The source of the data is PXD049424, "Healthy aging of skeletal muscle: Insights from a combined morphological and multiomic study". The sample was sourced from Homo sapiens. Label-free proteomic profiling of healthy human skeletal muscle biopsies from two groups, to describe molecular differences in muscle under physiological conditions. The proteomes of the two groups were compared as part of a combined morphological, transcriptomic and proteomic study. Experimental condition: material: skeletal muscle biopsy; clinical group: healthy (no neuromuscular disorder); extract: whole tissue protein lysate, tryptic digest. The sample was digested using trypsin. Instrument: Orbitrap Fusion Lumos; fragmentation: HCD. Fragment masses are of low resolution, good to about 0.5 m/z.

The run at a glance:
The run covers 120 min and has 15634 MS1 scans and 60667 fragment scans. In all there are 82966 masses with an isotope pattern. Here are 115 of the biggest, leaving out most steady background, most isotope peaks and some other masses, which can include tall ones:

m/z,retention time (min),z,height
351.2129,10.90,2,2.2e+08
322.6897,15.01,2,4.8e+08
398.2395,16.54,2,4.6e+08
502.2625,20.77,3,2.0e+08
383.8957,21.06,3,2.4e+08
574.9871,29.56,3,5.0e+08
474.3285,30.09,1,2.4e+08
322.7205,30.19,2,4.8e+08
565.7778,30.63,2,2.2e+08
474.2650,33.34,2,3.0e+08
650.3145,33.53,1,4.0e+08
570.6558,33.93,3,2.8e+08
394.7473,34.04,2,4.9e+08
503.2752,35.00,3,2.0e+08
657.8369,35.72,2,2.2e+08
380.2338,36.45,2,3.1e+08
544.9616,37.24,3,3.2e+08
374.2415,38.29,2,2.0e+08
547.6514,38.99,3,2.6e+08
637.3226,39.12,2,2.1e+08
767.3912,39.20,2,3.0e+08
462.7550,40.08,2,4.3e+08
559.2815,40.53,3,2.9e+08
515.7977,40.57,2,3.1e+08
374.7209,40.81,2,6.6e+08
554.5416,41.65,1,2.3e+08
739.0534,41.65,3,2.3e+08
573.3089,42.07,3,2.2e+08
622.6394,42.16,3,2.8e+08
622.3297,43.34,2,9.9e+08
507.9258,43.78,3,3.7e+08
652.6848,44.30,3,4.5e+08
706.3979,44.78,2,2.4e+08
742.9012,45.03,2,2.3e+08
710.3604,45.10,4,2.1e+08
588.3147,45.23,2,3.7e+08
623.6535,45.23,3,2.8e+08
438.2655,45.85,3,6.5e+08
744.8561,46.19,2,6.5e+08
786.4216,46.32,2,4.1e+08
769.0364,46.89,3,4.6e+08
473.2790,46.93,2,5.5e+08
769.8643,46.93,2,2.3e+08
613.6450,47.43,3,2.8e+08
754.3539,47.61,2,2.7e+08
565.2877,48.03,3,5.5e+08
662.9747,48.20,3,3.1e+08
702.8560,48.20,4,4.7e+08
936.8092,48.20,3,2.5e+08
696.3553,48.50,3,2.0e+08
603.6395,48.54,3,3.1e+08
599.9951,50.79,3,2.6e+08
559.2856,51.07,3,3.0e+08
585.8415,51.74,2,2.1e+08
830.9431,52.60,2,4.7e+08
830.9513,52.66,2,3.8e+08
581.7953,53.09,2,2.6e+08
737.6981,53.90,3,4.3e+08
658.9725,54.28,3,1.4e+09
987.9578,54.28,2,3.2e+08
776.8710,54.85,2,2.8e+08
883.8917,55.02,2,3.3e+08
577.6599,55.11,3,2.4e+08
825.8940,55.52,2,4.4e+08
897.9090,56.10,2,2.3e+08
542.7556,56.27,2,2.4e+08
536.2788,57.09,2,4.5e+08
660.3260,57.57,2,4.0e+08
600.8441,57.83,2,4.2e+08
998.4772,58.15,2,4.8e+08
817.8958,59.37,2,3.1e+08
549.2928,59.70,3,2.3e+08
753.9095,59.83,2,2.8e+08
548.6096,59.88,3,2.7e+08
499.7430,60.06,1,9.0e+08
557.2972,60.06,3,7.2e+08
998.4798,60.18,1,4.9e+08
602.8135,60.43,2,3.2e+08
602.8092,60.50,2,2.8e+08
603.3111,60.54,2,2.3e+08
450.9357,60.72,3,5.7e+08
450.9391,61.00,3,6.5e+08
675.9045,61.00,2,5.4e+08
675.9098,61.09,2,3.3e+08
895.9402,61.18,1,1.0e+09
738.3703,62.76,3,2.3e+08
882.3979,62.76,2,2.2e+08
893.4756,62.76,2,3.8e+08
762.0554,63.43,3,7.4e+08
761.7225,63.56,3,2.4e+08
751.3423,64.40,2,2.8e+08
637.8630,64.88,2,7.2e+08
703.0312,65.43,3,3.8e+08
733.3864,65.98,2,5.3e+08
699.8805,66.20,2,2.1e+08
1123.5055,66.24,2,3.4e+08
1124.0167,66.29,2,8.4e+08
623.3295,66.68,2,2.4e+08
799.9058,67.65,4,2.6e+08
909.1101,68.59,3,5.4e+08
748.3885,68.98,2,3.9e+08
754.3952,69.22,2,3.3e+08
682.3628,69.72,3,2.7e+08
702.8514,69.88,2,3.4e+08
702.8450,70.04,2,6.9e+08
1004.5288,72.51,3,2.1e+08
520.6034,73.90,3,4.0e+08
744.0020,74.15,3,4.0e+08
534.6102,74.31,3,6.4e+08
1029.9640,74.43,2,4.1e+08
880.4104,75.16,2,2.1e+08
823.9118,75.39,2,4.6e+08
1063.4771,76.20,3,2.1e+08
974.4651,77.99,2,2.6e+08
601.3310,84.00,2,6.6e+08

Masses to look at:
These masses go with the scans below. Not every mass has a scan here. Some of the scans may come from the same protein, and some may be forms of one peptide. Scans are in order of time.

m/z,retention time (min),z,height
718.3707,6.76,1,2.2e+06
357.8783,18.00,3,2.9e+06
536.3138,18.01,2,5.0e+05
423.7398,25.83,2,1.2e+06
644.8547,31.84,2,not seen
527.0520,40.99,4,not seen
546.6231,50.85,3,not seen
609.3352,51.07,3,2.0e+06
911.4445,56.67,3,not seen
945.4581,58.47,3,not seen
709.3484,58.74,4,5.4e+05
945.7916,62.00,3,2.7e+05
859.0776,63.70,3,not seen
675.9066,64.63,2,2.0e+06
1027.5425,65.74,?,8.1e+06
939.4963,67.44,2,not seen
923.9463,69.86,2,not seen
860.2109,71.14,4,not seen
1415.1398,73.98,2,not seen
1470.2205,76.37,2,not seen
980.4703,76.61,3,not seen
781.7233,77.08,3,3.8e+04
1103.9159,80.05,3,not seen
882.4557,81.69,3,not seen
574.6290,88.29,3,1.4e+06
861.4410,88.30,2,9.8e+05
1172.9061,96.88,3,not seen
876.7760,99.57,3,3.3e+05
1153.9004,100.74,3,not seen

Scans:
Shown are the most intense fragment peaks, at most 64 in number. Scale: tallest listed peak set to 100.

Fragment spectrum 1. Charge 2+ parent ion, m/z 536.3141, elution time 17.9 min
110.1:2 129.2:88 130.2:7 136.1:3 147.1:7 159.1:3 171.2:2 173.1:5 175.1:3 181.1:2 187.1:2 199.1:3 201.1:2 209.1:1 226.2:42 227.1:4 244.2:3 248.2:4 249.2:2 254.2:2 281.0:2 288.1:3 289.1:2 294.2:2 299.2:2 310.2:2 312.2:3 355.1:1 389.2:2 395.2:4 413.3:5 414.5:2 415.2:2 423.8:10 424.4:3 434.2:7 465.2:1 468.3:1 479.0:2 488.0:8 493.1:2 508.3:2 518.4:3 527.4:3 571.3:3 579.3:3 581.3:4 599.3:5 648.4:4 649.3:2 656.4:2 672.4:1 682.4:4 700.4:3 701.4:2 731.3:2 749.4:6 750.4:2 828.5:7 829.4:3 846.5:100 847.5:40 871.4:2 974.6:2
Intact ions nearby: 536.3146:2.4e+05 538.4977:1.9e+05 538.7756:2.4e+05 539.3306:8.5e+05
Plausible peptides:
1. PKPTITWTK, probability 0.99
Source protein: Titin (TTN, Q8WZ42)
Matched peaks: 129.2 y1-18; 147.1 y1; 159.1 imm W; 226.2 b2; 248.2 y2; 423.8 y7(2+); 434.2 y3; 518.4 y4-17; 527.4 precursor-18(2+); 648.4 y5; 649.3 y5 iso1; 749.4 y6; 750.4 y6 iso1; 828.5 y7-18; 846.5 y7; 847.5 y7 iso1

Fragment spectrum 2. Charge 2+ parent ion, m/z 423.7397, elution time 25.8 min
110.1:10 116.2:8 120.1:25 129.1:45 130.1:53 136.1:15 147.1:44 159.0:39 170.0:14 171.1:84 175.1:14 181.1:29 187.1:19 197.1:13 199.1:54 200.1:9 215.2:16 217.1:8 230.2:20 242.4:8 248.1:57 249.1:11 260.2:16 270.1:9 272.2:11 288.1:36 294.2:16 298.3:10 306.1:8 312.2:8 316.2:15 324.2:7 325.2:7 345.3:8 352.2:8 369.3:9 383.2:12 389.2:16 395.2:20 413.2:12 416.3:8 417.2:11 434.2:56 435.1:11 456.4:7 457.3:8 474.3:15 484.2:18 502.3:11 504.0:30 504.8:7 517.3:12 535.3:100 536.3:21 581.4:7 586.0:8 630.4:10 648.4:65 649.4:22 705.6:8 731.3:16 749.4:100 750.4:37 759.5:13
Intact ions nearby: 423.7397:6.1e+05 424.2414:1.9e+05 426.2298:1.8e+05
Relative to scan 1, the neutral mass is about 225.15 Da lighter. The peaks in common include that scan's y1, y2, y3, y5 and y6.
Plausible peptides:
1. PTITWTK, probability 0.99
Source protein: Titin (TTN, Q8WZ42) (or a close relative)
Matched peaks: 129.1 y1-18; 130.1 y1-17; 147.1 y1; 159.0 imm W; 171.1 a2; 181.1 b2-18; 199.1 b2; 230.2 y2-18; 248.1 y2; 294.2 b3-18; 312.2 b3; 395.2 b4-18; 413.2 b4; 416.3 y3-18; 434.2 y3; 435.1 y3 iso1; 517.3 y4-18; 535.3 y4; 536.3 y4 iso1; 581.4 b5-18; 630.4 y5-18; 648.4 y5; 649.4 y5 iso1; 749.4 y6; 750.4 y6 iso1

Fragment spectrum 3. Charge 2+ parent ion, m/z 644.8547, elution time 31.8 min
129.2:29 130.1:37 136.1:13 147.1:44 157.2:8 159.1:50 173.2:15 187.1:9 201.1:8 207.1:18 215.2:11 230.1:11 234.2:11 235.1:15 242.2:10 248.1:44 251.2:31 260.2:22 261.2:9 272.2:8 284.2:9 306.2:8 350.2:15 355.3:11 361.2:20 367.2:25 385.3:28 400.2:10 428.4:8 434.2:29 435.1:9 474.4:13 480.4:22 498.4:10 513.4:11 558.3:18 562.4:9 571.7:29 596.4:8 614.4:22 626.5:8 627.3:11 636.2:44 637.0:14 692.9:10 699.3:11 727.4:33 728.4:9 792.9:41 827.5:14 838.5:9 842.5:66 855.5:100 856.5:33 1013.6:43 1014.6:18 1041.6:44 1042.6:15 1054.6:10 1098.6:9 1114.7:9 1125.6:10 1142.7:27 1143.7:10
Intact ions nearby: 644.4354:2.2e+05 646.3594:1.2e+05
Plausible peptides:
1. RNEITLQWTK, probability 0.99
Source protein: Titin (TTN, Q8WZ42)
Matched peaks: 129.2 a1 or y1-18; 130.1 y1-17; 147.1 y1; 159.1 imm W; 230.1 y2-18; 248.1 y2; 400.2 b3; 428.4 b7(2+); 434.2 y3; 435.1 y3 iso1; 513.4 b4; 562.4 y4; 596.4 b5-18; 614.4 b5; 636.2 precursor-18(2+); 727.4 b6; 728.4 b6 iso1; 827.5 a7; 838.5 b7-17; 855.5 b7; 856.5 b7 iso1; 1041.6 b8; 1042.6 b8 iso1; 1114.7 y9-18 or a9; 1125.6 b9-17; 1142.7 b9; 1143.7 b9 iso1

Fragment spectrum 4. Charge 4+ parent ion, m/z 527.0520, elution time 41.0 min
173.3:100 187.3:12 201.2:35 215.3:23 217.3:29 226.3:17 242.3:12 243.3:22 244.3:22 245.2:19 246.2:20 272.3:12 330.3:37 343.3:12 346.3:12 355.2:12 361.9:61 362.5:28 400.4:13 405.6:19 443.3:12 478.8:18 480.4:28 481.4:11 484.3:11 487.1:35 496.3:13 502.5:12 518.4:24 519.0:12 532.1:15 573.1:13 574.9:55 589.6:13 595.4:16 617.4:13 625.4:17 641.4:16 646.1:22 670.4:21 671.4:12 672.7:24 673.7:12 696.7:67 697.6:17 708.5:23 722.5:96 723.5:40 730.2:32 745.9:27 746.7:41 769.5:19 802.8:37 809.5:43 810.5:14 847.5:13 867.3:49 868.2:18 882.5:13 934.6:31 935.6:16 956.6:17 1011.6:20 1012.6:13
Plausible peptides:
1. TASIEIVTLDKPDPPKGPVK, probability 0.99
Source protein: Titin (TTN, Q8WZ42)
Matched peaks: 173.3 b2; 242.3 b3-18; 246.2 y2; 343.3 y3; 355.2 b4-18 or y10(3+); 361.9 y7(2+); 400.4 y4; 484.3 b5-18; 502.5 b5; 532.1 y10(2+); 589.6 y11(2+); 625.4 y6; 646.1 y12(2+); 696.7 y13(2+); 722.5 y7; 723.5 y7 iso1; 745.9 y14(2+); 802.8 y15(2+); 867.3 y16(2+); 934.6 y9; 935.6 y9 iso1

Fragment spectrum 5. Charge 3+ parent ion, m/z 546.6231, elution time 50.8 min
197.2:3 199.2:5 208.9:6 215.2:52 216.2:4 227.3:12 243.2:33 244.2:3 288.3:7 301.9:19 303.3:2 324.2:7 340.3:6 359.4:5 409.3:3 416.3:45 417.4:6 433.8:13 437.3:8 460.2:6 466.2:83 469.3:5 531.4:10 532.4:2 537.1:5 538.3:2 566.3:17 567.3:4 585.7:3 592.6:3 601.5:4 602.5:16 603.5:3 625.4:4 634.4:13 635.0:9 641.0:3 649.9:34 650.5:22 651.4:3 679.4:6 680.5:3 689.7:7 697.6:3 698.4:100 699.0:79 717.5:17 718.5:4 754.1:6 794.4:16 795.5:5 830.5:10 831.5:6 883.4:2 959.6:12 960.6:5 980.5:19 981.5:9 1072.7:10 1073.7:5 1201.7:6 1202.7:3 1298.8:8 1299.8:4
Plausible peptides: unidentified

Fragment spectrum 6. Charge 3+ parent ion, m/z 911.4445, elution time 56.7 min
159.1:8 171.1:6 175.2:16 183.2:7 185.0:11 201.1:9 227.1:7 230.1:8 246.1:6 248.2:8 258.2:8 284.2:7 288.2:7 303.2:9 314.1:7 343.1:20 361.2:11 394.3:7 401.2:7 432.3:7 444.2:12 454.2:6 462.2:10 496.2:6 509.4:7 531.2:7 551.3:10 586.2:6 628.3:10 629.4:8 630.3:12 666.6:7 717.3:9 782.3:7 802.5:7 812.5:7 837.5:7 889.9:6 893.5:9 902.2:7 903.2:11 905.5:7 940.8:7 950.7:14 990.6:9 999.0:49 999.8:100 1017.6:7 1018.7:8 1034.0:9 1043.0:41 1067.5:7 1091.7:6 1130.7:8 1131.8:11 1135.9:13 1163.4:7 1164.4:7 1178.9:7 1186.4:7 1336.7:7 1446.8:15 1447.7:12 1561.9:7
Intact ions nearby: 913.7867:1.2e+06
Plausible peptides:
1. C(cam)SLTWSPPLQDGGSDISHYVVEKR as its M+1 isotope, probability 0.98
Source protein: Titin (TTN, Q8WZ42)
Matched peaks: 159.1 imm W; 175.2 y1; 230.1 b2-18; 248.2 b2; 303.2 y2; 343.1 b3-18; 361.2 b3; 432.3 y3; 444.2 b4-18; 462.2 b4; 509.4 y8(2+); 531.2 y4; 628.3 y17-18(3+); 630.3 y5 or b5-18; 717.3 b6-18; 902.2 y16(2+); 905.5 precursor-18(3+); 950.7 y17(2+); 999.0 y18(2+); 1017.6 y8; 1034.0 y19-18(2+) or y19-17(2+); 1043.0 y19(2+); 1130.7 y9; 1135.9 y20(2+); 1186.4 y21(2+); 1446.8 y13; 1447.7 y13 iso1; 1561.9 y14

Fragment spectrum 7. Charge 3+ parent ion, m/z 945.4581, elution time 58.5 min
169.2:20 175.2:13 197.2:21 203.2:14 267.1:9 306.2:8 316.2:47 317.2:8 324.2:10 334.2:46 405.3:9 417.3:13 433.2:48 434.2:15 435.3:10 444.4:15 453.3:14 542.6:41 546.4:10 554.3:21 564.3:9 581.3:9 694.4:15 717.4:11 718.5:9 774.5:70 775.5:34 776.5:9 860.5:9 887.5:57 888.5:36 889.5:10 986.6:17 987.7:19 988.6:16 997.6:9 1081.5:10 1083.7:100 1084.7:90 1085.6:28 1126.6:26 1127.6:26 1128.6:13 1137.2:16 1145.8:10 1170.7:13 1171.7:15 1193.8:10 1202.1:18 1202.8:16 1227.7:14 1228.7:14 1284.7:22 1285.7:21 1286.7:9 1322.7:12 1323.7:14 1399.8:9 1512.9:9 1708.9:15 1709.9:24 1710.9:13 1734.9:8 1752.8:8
Plausible peptides:
1. DSMVIQWHEPVNNGGSPVIGYHLER, probability 0.99
Source protein: Titin (TTN, Q8WZ42)
Matched peaks: 175.2 y1; 203.2 b2; 306.2 a3; 316.2 b3-18; 334.2 b3; 405.3 a4; 417.3 y3; 433.2 b4; 434.2 b4 iso1; 444.4 y7(2+); 542.6 y9(2+); 546.4 b5; 554.3 y4; 717.4 y5; 774.5 y6; 775.5 y6 iso1; 860.5 b7; 887.5 y7; 888.5 y7 iso1; 986.6 y8; 997.6 b8; 1081.5 y19(2+); 1083.7 y9; 1126.6 b9; 1170.7 y10; 1202.1 y21(2+); 1227.7 y11; 1228.7 y11 iso1; 1284.7 y12; 1285.7 y12 iso1; 1322.7 b11; 1512.9 y14; 1708.9 y16; 1734.9 b16-17

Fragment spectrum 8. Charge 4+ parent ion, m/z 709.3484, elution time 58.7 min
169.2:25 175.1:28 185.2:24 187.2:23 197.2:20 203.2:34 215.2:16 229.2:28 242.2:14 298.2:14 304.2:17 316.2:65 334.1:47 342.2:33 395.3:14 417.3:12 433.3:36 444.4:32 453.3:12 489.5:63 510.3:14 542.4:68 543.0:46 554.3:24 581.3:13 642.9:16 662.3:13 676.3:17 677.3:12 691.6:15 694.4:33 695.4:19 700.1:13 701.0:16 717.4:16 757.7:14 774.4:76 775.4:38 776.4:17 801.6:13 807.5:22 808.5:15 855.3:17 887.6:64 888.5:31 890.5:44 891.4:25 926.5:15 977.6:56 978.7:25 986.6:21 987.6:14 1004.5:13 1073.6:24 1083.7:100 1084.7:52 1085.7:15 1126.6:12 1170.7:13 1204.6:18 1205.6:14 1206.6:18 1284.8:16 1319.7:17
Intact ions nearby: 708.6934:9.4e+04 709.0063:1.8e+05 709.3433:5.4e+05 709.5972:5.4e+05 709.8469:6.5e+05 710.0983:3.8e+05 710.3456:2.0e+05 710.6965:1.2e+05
Same neutral mass as scan 7, in a different charge state and at about the same time. Shared peaks include that scan's y6, y7, y7(2+), y8, y9, y9(2+), y10 and y12.
Plausible peptides:
1. DSMVIQWHEPVNNGGSPVIGYHLER, probability 0.99
Source protein: Titin (TTN, Q8WZ42)
Matched peaks: 175.1 y1 or a2; 203.2 b2; 304.2 y2; 316.2 b3-18; 334.1 b3; 417.3 y3; 433.3 b4; 444.4 y7(2+); 542.4 y9(2+); 554.3 y4; 642.9 y12(2+); 700.1 y13(2+); 717.4 y5; 774.4 y6; 775.4 y6 iso1; 801.6 y21(3+); 855.3 y16(2+); 887.6 y7; 888.5 y7 iso1; 986.6 y8; 987.6 y8 iso1; 1083.7 y9; 1084.7 y9 iso1; 1126.6 b9; 1170.7 y10; 1206.6 b10-17; 1284.8 y12

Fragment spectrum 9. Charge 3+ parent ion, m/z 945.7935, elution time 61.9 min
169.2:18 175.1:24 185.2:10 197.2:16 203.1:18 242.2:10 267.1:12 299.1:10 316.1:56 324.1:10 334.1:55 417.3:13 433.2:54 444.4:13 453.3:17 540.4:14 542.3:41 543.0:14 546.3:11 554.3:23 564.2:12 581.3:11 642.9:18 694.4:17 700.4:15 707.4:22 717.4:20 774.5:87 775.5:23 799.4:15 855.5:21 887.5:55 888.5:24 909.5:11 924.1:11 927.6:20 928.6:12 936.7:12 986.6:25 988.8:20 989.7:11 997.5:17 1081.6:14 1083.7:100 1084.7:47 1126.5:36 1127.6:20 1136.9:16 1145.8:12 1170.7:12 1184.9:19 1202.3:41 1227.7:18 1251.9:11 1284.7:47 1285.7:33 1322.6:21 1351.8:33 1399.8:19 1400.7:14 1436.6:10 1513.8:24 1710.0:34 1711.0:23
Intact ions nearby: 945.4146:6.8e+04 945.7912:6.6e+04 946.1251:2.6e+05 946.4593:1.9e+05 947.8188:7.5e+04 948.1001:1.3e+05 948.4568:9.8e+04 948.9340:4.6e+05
Against scan 8, the neutral mass is about 0.99 Da heavier. Shared peaks include scan 8's y7(2+), y8, y9, y9(2+), y10, y12, y12(2+) and y16(2+).
Plausible peptides:
1. DSMVIQWHEPVNN(deam)GGSPVIGYHLER, probability 0.98
Source protein: Titin (TTN, Q8WZ42)
Matched peaks: 175.1 y1; 185.2 b2-18; 203.1 b2; 316.1 b3-18; 334.1 b3; 417.3 y3; 433.2 b4; 444.4 y7(2+); 542.3 y9(2+); 546.3 b5; 554.3 y4; 642.9 y12(2+); 700.4 y13(2+) or y5-17; 717.4 y5; 774.5 y6; 775.5 y6 iso1; 855.5 y16(2+); 887.5 y7; 888.5 y7 iso1; 986.6 y8; 988.8 y18(2+); 997.5 b8; 1081.6 y19(2+); 1083.7 y9; 1084.7 y9 iso1; 1126.5 b9; 1127.6 b9 iso1; 1145.8 y20(2+); 1170.7 y10; 1202.3 y21(2+); 1227.7 y11; 1251.9 y22(2+); 1284.7 y12; 1285.7 y12 iso1; 1322.6 b11; 1351.8 y24-18(2+); 1399.8 y13; 1400.7 y13 iso1; 1436.6 b12; 1513.8 y14; 1710.0 y16; 1711.0 y16 iso1

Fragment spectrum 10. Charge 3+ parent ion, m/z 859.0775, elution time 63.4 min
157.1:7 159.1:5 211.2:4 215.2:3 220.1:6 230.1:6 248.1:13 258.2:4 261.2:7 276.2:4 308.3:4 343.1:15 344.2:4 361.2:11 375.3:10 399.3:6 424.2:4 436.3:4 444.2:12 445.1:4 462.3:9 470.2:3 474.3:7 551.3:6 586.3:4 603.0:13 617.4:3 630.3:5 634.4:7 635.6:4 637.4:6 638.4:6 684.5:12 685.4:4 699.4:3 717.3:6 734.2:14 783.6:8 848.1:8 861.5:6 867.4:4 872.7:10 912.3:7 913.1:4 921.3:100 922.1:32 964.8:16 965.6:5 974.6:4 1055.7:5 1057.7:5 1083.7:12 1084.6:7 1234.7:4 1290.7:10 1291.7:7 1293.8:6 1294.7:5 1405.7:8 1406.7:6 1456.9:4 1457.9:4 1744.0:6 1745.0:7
Plausible peptides:
1. C(cam)SLTWSPPLQDGGSDISHYVVEK, probability 0.99
Source protein: Titin (TTN, Q8WZ42)
Matched peaks: 159.1 imm W; 220.1 a2; 230.1 b2-18; 248.1 b2; 258.2 y2-18; 276.2 y2; 343.1 b3-18; 361.2 b3; 375.3 y3; 444.2 b4-18; 445.1 b4-18 iso1; 462.3 b4; 474.3 y4; 617.4 y11(2+); 630.3 b5-18; 634.4 b11-18(2+); 637.4 y5; 717.3 b6-18; 861.5 y7; 872.7 y16(2+); 921.3 y17(2+); 964.8 y18(2+); 974.6 y8; 1057.7 y19(2+); 1290.7 y12; 1291.7 y12 iso1; 1405.7 y13; 1406.7 y13 iso1; 1744.0 y16; 1745.0 y16 iso1

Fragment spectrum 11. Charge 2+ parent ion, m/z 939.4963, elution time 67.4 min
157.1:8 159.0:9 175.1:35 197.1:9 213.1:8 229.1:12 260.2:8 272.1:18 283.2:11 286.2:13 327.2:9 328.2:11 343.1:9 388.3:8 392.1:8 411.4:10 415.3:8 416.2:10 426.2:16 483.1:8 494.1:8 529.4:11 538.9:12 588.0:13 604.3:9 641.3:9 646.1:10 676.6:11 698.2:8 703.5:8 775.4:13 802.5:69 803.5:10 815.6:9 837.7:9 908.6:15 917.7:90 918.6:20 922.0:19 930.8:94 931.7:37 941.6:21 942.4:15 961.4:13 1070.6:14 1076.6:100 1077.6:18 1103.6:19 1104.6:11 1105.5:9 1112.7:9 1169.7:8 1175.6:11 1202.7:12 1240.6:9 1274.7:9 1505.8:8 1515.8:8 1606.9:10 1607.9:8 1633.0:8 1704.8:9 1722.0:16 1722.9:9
Plausible peptides:
1. RDTTTTVWDVVSATVAR, probability 0.90
Source protein: Titin (TTN, Q8WZ42)
Matched peaks: 157.1 y1-18; 159.0 imm W; 175.1 y1; 229.1 y2-17; 272.1 b2; 327.2 y3-18; 328.2 y3-17; 538.9 b9(2+); 604.3 y6; 676.6 b6; 703.5 y7; 775.4 b7; 802.5 y8; 803.5 y8 iso1; 917.7 y9; 918.6 y9 iso1; 930.8 precursor-18(2+); 961.4 b8; 1076.6 b9; 1077.6 b9 iso1; 1103.6 y10; 1104.6 y10 iso1; 1175.6 b10; 1202.7 y11; 1274.7 b11; 1505.8 y14; 1515.8 b14-18; 1606.9 y15; 1607.9 y15 iso1; 1633.0 b15; 1704.8 y16-17; 1722.0 y16; 1722.9 y16 iso1

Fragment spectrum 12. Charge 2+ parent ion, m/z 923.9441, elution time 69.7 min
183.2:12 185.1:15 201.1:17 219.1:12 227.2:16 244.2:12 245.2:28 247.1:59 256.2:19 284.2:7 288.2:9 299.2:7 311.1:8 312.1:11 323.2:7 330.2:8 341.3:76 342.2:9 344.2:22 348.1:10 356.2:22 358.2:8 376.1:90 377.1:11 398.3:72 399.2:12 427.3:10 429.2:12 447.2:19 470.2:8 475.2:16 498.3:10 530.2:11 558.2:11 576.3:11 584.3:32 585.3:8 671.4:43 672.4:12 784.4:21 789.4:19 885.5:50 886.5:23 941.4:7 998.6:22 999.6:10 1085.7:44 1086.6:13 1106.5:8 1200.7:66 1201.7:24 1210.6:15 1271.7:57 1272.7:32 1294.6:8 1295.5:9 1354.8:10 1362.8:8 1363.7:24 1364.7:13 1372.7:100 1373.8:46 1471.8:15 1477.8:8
Plausible peptides:
1. MDEVTADSITLSWGPPK, probability 0.99
Source protein: Titin (TTN, Q8WZ42)
Matched peaks: 219.1 a2; 227.2 y2-17; 244.2 y2; 247.1 b2; 323.2 y3-18; 341.3 y3; 348.1 a3; 358.2 b3-18; 376.1 b3; 377.1 b3 iso1; 398.3 y4; 399.2 y4 iso1; 447.2 a4; 475.2 b4; 558.2 b5-18; 576.3 b5; 584.3 y5; 585.3 y5 iso1; 671.4 y6; 672.4 y6 iso1; 784.4 y7; 885.5 y8; 886.5 y8 iso1; 998.6 y9; 999.6 y9 iso1; 1085.7 y10; 1086.6 y10 iso1; 1200.7 y11; 1201.7 y11 iso1; 1271.7 y12; 1272.7 y12 iso1; 1372.7 y13; 1373.8 y13 iso1; 1471.8 y14

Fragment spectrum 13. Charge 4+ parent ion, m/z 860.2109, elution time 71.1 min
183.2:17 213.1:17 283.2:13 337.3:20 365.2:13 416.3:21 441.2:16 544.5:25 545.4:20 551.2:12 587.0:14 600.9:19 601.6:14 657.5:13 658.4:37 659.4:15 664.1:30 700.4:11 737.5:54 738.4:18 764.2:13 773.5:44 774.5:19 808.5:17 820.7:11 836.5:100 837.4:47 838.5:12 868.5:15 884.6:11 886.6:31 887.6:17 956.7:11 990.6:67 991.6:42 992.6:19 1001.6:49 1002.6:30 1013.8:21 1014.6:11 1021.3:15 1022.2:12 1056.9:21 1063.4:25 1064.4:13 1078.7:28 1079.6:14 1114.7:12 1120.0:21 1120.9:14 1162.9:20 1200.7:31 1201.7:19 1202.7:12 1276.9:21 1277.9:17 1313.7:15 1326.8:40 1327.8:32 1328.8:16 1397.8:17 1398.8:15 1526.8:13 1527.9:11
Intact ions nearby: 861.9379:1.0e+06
Plausible peptides:
1. AGVGEHADVPGPIIVEEKLEAPDIDLDLELRK, probability 0.99
Source protein: Titin (TTN, Q8WZ42)
Matched peaks: 416.3 y3; 544.5 b12(2+); 545.4 y4; 551.2 b6; 600.9 b13(2+); 657.5 b14(2+); 658.4 y5; 659.4 y5 iso1; 664.1 y11(2+); 737.5 b8 or b22(3+); 764.2 y13(2+); 773.5 y6; 774.5 y6 iso1; 808.5 a9; 820.7 y14(2+); 836.5 b9; 837.4 b9 iso1; 868.5 y7-18 or y23(3+); 884.6 y15(2+); 886.6 y7; 887.6 y7 iso1; 956.7 b19(2+); 990.6 b11; 991.6 b11 iso1; 1001.6 y8; 1002.6 y8 iso1; 1013.8 y17(2+); 1021.3 b20(2+); 1056.9 b21(2+); 1063.4 y18(2+); 1114.7 y9; 1120.0 y19(2+); 1162.9 b23(2+); 1200.7 b13; 1201.7 b13 iso1; 1276.9 b25(2+); 1313.7 b14; 1326.8 y11; 1327.8 y11 iso1; 1397.8 y12; 1398.8 y12 iso1; 1526.8 y13; 1527.9 y13 iso1

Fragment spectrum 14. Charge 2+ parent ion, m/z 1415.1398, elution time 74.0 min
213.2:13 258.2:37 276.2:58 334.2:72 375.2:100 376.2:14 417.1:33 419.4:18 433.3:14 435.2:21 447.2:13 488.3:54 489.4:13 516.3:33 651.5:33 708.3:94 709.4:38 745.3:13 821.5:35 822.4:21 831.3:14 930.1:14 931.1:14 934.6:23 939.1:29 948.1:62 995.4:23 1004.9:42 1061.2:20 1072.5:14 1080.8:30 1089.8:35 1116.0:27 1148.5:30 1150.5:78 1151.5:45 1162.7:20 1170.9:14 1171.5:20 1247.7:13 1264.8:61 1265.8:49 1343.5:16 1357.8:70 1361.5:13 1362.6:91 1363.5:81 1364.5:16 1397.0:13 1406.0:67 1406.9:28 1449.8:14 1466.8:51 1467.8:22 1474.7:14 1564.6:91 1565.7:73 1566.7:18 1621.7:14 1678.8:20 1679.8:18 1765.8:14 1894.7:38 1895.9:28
Plausible peptides:
1. DSMTVC(cam)WN(deam)RPDSDGGSEIIGYIVEK, probability 0.95
Source protein: Titin (TTN, Q8WZ42)
Matched peaks: 258.2 y2-18; 276.2 y2; 334.2 b3; 375.2 y3; 376.2 y3 iso1; 435.2 b4; 488.3 y4; 489.4 y4 iso1; 516.3 b5-18; 651.5 y5; 708.3 y6; 709.4 y6 iso1; 821.5 y7; 822.4 y7 iso1; 934.6 y8; 995.4 b8; 1004.9 b18(2+); 1148.5 y20(2+); 1150.5 y10; 1171.5 b21(2+); 1247.7 y12-17; 1264.8 y12; 1265.8 y12 iso1; 1357.8 y24(2+); 1406.0 precursor-18(2+); 1449.8 y14-17; 1466.8 y14; 1467.8 y14 iso1; 1678.8 y16

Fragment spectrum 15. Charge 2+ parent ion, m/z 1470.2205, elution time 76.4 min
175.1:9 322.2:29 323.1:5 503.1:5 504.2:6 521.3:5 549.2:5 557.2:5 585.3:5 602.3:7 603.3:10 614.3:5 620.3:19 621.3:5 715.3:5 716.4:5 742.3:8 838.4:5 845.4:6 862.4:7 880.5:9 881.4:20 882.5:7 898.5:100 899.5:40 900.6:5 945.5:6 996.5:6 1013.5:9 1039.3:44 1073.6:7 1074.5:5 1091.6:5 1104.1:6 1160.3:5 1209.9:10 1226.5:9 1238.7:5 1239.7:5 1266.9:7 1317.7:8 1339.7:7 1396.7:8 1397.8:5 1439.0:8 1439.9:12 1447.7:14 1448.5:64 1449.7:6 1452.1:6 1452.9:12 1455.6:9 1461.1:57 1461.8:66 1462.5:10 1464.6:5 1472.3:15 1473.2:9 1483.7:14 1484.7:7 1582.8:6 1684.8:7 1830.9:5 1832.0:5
Plausible peptides:
1. ASFTNVIETQFTVSGLTEDQRYEFR as its M+1 isotope, probability 0.98
Source protein: Titin (TTN, Q8WZ42)
Matched peaks: 175.1 y1; 322.2 y2; 503.1 b5-18; 504.2 b5-17; 521.3 b5; 602.3 b6-18; 603.3 b6-17; 614.3 y4; 620.3 b6; 621.3 b6 iso1; 715.3 b7-18; 716.4 b7-17; 742.3 y12-18(2+) or y12-17(2+); 845.4 b8-17; 862.4 b8; 880.5 y6-18; 881.4 y6-17; 882.5 y6-17 iso1; 898.5 y6; 899.5 y6 iso1; 945.5 b9-18; 996.5 y7-17; 1013.5 y7; 1039.3 y17(2+); 1073.6 b10-18; 1091.6 b10; 1209.9 y20(2+); 1226.5 y9-17; 1238.7 b11; 1239.7 b11 iso1; 1396.7 y11-17; 1397.8 y11-17 iso1; 1461.1 precursor-18(2+); 1483.7 y12-17; 1484.7 y12-17 iso1; 1582.8 b15; 1830.9 y15-17; 1832.0 y15-17 iso1

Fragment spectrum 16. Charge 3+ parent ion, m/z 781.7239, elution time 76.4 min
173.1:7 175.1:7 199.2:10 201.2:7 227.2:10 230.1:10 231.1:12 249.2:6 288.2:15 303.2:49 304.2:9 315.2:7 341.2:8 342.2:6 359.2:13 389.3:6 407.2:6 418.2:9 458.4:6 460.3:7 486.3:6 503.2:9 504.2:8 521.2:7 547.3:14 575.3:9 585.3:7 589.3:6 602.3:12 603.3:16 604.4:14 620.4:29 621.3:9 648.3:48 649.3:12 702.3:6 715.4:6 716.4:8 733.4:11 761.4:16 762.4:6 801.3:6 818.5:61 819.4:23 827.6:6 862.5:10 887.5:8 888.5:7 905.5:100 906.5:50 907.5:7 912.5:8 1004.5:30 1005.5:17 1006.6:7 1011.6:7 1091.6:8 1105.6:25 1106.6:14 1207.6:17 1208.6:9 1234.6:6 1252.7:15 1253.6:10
Plausible peptides:
1. ASFTNVIETQFTVSGLTEDQR, probability 0.99
Source protein: Titin (TTN, Q8WZ42)
Matched peaks: 175.1 y1; 288.2 b3-18; 303.2 y2; 389.3 b4-18; 407.2 b4; 418.2 y3; 503.2 b5-18; 521.2 b5; 547.3 y4; 602.3 b6-18; 603.3 b6-17; 620.4 b6; 621.3 b6 iso1; 648.3 y5; 649.3 y5 iso1; 715.4 b7-18; 716.4 b7-17; 733.4 b7; 761.4 y6; 762.4 y6 iso1; 801.3 y7-17; 818.5 y7; 819.4 y7 iso1; 862.5 b8 or y15(2+); 887.5 y8-18; 905.5 y8; 906.5 y8 iso1; 912.5 y16(2+); 1004.5 y9; 1005.5 y9 iso1; 1091.6 b10; 1105.6 y10; 1106.6 y10 iso1; 1234.6 y11-18; 1252.7 y11; 1253.6 y11 iso1

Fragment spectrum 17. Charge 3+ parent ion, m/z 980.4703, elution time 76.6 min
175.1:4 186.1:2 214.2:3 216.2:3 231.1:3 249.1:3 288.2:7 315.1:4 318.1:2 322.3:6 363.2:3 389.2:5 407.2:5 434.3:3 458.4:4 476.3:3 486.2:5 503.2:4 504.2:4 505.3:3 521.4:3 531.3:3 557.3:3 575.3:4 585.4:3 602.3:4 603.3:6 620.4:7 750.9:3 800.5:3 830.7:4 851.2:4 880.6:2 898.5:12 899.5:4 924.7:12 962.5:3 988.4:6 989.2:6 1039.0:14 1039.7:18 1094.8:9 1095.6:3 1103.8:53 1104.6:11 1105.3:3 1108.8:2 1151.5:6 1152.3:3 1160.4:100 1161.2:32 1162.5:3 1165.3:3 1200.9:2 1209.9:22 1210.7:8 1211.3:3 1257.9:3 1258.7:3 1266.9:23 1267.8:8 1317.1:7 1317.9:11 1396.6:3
Against scan 16, the neutral mass is about 596.24 Da heavier. The peaks in common include that scan's b4, b5, b6 and y1.
Plausible peptides:
1. ASFTNVIETQ(deam)FTVSGLTEDQRYEFR, probability 0.55
2. ASFTNVIETQFTVSGLTEDQRYEFR as its M+1 isotope, probability 0.25
3. anything else, probability 0.20
Source protein: Titin (TTN, Q8WZ42), if the peptide is right
Matched peaks, assuming the first: 175.1 y1; 288.2 b3-18; 322.3 y2; 389.2 b4-18; 407.2 b4; 434.3 y3-17; 503.2 b5-18; 521.4 b5; 602.3 b6-18; 603.3 b6-17; 620.4 b6; 750.9 y12(2+); 800.5 y13(2+); 851.2 y14(2+); 898.5 y6; 924.7 y15(2+); 1039.7 y17(2+); 1103.8 y18(2+); 1160.4 y19(2+); 1209.9 y20(2+); 1266.9 y21(2+); 1317.9 y22(2+); 1396.6 y11-17

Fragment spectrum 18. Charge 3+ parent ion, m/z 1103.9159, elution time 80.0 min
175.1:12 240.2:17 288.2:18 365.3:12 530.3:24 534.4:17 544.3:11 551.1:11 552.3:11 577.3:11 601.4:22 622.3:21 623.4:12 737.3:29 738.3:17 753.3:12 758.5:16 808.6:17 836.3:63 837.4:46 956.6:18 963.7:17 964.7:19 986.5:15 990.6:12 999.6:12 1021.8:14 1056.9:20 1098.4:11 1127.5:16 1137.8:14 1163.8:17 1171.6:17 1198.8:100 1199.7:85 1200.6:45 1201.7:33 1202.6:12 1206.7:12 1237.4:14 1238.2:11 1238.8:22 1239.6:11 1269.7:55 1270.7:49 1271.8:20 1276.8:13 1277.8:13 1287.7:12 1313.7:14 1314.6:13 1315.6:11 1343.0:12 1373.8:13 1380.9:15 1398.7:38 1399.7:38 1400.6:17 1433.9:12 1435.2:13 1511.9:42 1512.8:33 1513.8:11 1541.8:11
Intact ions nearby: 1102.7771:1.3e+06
Relative to scan 13, the neutral mass is about 128.09 Da lighter. Recurring here: that scan's b12(2+), b14, b19(2+), b21(2+) and b25(2+). Moved by the same mass: scan 13's y3 to 288.2 (y2 here), y5 to 530.3 (y4 here), y7 to 758.5 (y6 here), y9 to 986.5 (y8 here), y11 to 1198.8 (y10 here).
Plausible peptides:
1. AGVGEHADVPGPIIVEEKLEAPDIDLDLELR, probability 0.99
Source protein: Titin (TTN, Q8WZ42)
Matched peaks: 175.1 y1; 288.2 y2; 530.3 y4; 544.3 b12(2+); 551.1 b6 or y9(2+); 622.3 b7; 737.3 b8; 738.3 b8 iso1; 758.5 y6; 836.3 b9 or b17(2+); 956.6 b19(2+); 986.5 y8; 1056.9 b21(2+); 1198.8 y10; 1199.7 y10 iso1; 1238.2 y22(2+); 1269.7 y11; 1270.7 y11 iso1; 1276.8 b25(2+); 1287.7 y23(2+); 1313.7 b14; 1314.6 b14 iso1; 1398.7 y12; 1399.7 y12 iso1; 1511.9 b29(2+) or y13; 1541.8 b16 or y28(2+)

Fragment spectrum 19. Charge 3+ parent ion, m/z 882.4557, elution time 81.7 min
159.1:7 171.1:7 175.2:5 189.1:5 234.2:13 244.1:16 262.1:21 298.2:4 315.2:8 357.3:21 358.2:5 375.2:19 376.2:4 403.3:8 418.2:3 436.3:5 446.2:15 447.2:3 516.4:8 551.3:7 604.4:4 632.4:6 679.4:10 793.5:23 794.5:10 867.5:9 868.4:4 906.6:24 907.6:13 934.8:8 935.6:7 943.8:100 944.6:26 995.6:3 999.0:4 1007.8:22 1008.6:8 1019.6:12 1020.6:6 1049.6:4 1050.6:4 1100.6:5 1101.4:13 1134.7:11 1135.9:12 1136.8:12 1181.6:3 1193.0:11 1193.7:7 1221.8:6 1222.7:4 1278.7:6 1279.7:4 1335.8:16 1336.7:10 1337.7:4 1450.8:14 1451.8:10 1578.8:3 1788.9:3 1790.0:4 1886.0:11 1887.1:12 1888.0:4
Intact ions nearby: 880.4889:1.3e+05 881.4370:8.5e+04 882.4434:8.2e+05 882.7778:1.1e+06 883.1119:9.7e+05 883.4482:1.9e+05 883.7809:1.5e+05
Plausible peptides:
1. C(cam)TLAWKPPLQDGGSDIINYIVER, probability 0.99
Source protein: Titin (TTN, Q8WZ42)
Matched peaks: 159.1 imm W; 175.2 y1; 234.2 a2; 244.1 b2-18; 262.1 b2; 357.3 b3-18; 358.2 b3-18 iso1; 375.2 b3; 376.2 b3 iso1; 403.3 y3; 418.2 a4; 446.2 b4; 447.2 b4 iso1; 516.4 y4; 604.4 a5; 632.4 b5; 679.4 y5; 793.5 y6; 794.5 y6 iso1; 906.6 y7; 907.6 y7 iso1; 943.8 y17(2+); 1007.8 y18(2+); 1019.6 y8; 1020.6 y8 iso1; 1049.6 b9-18; 1100.6 y19(2+); 1134.7 y9; 1135.9 y20(2+); 1193.0 y21(2+); 1221.8 y10; 1222.7 y10 iso1; 1278.7 y11; 1279.7 y11 iso1; 1335.8 y12; 1336.7 y12 iso1; 1450.8 y13; 1451.8 y13 iso1; 1578.8 y14; 1788.9 y16; 1790.0 y16 iso1; 1886.0 y17; 1887.1 y17 iso1

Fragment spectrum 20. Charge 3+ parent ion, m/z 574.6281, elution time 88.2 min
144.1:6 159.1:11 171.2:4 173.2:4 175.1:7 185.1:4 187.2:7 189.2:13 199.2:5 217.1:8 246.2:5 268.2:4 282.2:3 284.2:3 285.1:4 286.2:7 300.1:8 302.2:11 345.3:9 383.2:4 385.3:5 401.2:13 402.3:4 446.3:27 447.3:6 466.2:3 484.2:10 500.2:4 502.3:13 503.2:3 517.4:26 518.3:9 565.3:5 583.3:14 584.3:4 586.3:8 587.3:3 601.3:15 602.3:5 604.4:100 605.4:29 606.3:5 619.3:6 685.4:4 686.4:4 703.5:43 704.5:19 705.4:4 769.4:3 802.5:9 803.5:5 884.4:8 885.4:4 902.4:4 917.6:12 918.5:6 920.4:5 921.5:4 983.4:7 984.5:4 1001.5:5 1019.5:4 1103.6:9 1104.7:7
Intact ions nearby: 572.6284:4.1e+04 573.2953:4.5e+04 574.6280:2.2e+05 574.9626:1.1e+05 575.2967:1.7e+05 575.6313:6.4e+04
Compared with scan 11, this peptide measures about 156.12 Da lighter. Recurring here: scan 11's y1, y6, y7, y8, y9 and y10. Moved by the same mass: scan 11's b7 to 619.3 (b6 here), b9 to 920.4 (b8 here), b10 to 1019.5 (b9 here).
Plausible peptides:
1. DTTTTVWDVVSATVAR, probability 0.99
Source protein: Titin (TTN, Q8WZ42)
Matched peaks: 159.1 imm W; 173.2 y3(2+); 175.1 y1; 189.2 a2; 217.1 b2; 246.2 y2; 300.1 b3-18; 345.3 y3; 401.2 b4-18; 402.3 b4-18 iso1; 446.3 y4; 447.3 y4 iso1; 502.3 b5-18; 503.2 b5-18 iso1; 517.4 y5; 518.3 y5 iso1; 586.3 y6-18; 601.3 b6-18; 602.3 b6-18 iso1; 604.4 y6; 605.4 y6 iso1; 619.3 b6; 703.5 y7; 704.5 y7 iso1; 802.5 y8; 803.5 y8 iso1; 902.4 b8-18; 917.6 y9; 918.5 y9 iso1; 920.4 b8; 921.5 b8 iso1; 1001.5 b9-18; 1019.5 b9; 1103.6 y10; 1104.7 y10 iso1

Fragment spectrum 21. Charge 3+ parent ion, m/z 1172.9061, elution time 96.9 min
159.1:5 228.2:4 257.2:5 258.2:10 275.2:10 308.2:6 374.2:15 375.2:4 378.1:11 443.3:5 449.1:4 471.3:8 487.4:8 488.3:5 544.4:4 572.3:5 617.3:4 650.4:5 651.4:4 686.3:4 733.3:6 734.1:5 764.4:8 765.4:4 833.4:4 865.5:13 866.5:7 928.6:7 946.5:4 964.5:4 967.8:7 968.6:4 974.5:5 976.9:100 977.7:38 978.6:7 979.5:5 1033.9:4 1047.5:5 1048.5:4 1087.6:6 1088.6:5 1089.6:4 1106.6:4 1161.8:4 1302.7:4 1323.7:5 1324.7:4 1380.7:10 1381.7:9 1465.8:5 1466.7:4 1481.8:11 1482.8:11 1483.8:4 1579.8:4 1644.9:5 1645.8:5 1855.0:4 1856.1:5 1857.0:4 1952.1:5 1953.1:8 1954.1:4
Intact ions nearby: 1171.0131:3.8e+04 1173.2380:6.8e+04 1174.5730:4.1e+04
Plausible peptides:
1. FDDVSAESITLSWNPPLYTGGC(cam)QITNYIVQK, probability 0.99
Source protein: Titin (TTN, Q8WZ42)
Matched peaks: 159.1 imm W; 257.2 y2-18; 258.2 y2-17; 275.2 y2; 374.2 y3; 375.2 y3 iso1; 378.1 b3; 487.4 y4; 617.3 b6-18; 650.4 y5; 764.4 y6 or b7; 833.4 b8-18; 865.5 y7; 866.5 y7 iso1; 946.5 b9-18; 964.5 b9; 976.9 y17(2+); 1047.5 b10-18; 1048.5 b10-18 iso1; 1106.6 y9; 1323.7 y11; 1380.7 y12; 1381.7 y12 iso1; 1481.8 y13; 1482.8 y13 iso1; 1644.9 y14; 1645.8 y14 iso1; 1952.1 y17

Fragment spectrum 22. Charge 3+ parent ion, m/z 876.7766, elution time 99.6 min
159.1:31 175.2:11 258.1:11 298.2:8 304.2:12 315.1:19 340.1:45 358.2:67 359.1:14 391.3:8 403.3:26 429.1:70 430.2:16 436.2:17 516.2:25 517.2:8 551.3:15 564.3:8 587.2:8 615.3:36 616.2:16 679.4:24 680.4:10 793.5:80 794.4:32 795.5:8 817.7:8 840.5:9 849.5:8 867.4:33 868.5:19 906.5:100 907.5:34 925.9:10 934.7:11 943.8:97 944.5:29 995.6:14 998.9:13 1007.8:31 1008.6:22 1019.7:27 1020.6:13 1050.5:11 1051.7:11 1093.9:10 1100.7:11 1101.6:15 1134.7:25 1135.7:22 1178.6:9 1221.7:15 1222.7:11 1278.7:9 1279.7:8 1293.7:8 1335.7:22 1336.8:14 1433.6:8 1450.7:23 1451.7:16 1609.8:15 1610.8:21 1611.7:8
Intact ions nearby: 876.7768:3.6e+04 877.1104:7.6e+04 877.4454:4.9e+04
Against scan 19, the neutral mass is about 17.04 Da lighter. The peaks in common include that scan's y9, y10, y11, y12, y13, y17(2+), y18(2+) and y19(2+). Shifted by that mass: that scan's b3 to 358.2, b4 to 429.1, b5 to 615.3.
Plausible peptides:
1. C(pyrocam)TLAWKPPLQDGGSDIINYIVER, probability 0.70
2. anything else, probability 0.30
Source protein: Titin (TTN, Q8WZ42), if the peptide is right
Matched peaks: 159.1 imm W; 175.2 y1; 304.2 y2; 340.1 b3-18 or y5(2+); 358.2 b3; 359.1 b3 iso1; 403.3 y3; 429.1 b4; 430.2 b4 iso1; 516.2 y4; 517.2 y4 iso1; 615.3 b5; 616.2 b5 iso1; 679.4 y5; 680.4 y5 iso1; 793.5 y6; 794.4 y6 iso1; 840.5 b7; 906.5 y7; 907.5 y7 iso1; 934.7 y17-18(2+); 943.8 y17(2+); 1007.8 y18(2+); 1019.7 y8; 1020.6 y8 iso1; 1050.5 b9; 1100.7 y19(2+); 1134.7 y9; 1135.7 y9 iso1; 1178.6 b10; 1221.7 y10; 1222.7 y10 iso1; 1278.7 y11; 1279.7 y11 iso1; 1293.7 b11; 1335.7 y12; 1336.8 y12 iso1; 1433.6 y13-17; 1450.7 y13; 1451.7 y13 iso1; 1609.8 b15

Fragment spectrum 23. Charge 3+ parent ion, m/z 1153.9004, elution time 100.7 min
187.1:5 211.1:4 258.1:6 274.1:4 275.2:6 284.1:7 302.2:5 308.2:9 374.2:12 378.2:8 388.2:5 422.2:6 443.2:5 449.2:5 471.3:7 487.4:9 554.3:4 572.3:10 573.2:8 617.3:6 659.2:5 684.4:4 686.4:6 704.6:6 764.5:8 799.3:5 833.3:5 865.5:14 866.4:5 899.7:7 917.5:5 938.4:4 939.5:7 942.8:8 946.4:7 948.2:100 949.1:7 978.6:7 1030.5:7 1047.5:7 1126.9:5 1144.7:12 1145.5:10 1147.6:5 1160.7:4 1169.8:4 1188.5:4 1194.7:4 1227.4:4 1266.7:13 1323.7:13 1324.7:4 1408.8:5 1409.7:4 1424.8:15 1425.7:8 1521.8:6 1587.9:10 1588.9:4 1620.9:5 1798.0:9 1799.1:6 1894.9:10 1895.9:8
Relative to scan 21, this peptide measures about 57.02 Da lighter. Shared peaks include that scan's b3, y2, y3, y4 and y7. Moved by the same mass: that scan's y11 to 1266.7, y12 to 1323.7, y13 to 1424.8, y14 to 1587.9, y17 to 1894.9.
Plausible peptides:
1. FDDVSAESITLSWNPPLYTGGCQITNYIVQK, probability 0.90
Source protein: Titin (TTN, Q8WZ42)
Matched peaks: 258.1 y2-17; 275.2 y2; 374.2 y3; 378.2 b3; 449.2 a4; 487.4 y4; 617.3 b6-18; 764.5 y6; 833.3 b8-18; 865.5 y7; 866.4 y7 iso1; 899.7 y16(2+); 946.4 b9-18; 948.2 y17(2+); 978.6 y8; 1047.5 b10-18; 1160.7 b11-18; 1266.7 y11; 1323.7 y12; 1324.7 y12 iso1; 1424.8 y13; 1425.7 y13 iso1; 1587.9 y14; 1588.9 y14 iso1; 1798.0 y16; 1799.1 y16 iso1; 1894.9 y17; 1895.9 y17 iso1

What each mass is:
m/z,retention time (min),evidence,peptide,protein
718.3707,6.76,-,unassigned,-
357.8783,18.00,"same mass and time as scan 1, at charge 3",PKPTITWTK,TTN
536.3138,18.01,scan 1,PKPTITWTK,TTN
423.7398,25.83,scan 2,PTITWTK,TTN (or a close relative)
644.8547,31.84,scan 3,RNEITLQWTK,TTN
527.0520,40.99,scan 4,TASIEIVTLDKPDPPKGPVK,TTN
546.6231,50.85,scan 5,unassigned,-
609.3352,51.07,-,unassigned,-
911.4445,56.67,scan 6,C(cam)SLTWSPPLQDGGSDISHYVVEKR as its M+1 isotope,TTN
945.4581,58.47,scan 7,DSMVIQWHEPVNNGGSPVIGYHLER,TTN
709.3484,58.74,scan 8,DSMVIQWHEPVNNGGSPVIGYHLER,TTN
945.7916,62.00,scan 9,DSMVIQWHEPVNN(deam)GGSPVIGYHLER,TTN
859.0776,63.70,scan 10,C(cam)SLTWSPPLQDGGSDISHYVVEK,TTN
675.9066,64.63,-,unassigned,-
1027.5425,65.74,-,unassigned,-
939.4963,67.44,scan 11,RDTTTTVWDVVSATVAR,TTN
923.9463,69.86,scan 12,MDEVTADSITLSWGPPK,TTN
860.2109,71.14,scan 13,AGVGEHADVPGPIIVEEKLEAPDIDLDLELRK,TTN
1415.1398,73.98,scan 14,DSMTVC(cam)WN(deam)RPDSDGGSEIIGYIVEK,TTN
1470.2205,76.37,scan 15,ASFTNVIETQFTVSGLTEDQRYEFR as its M+1 isotope,TTN
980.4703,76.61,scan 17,ASFTNVIETQ(deam)FTVSGLTEDQRYEFR (uncertain),"TTN, if the peptide is right"
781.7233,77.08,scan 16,ASFTNVIETQFTVSGLTEDQR,TTN
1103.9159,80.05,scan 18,AGVGEHADVPGPIIVEEKLEAPDIDLDLELR,TTN
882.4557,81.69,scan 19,C(cam)TLAWKPPLQDGGSDIINYIVER,TTN
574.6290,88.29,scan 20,DTTTTVWDVVSATVAR,TTN
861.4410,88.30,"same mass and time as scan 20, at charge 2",DTTTTVWDVVSATVAR,TTN
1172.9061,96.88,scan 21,FDDVSAESITLSWNPPLYTGGC(cam)QITNYIVQK,TTN
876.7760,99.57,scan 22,C(pyrocam)TLAWKPPLQDGGSDIINYIVER (uncertain),"TTN, if the peptide is right"
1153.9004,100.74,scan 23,FDDVSAESITLSWNPPLYTGGCQITNYIVQK,TTN

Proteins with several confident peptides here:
- Scans 1, 2, 3, 4, 6, 7, 8, 9, 10, 11, 12, 13, 14, 15, 16, 18, 19, 20, 21 and 23: 17 peptides of Titin (TTN, Q8WZ42). These scans cover residues 23177-23193, 23581-23603, 23846-23877, 24184-24192, 24239-24306, 24364-24388, 24461-24470, 24497-24521, 24663-24686 and 24760-24784 of its 34350 residues. 1 of the peptides could also come from a close relative. Scans 17 and 22 may belong here too.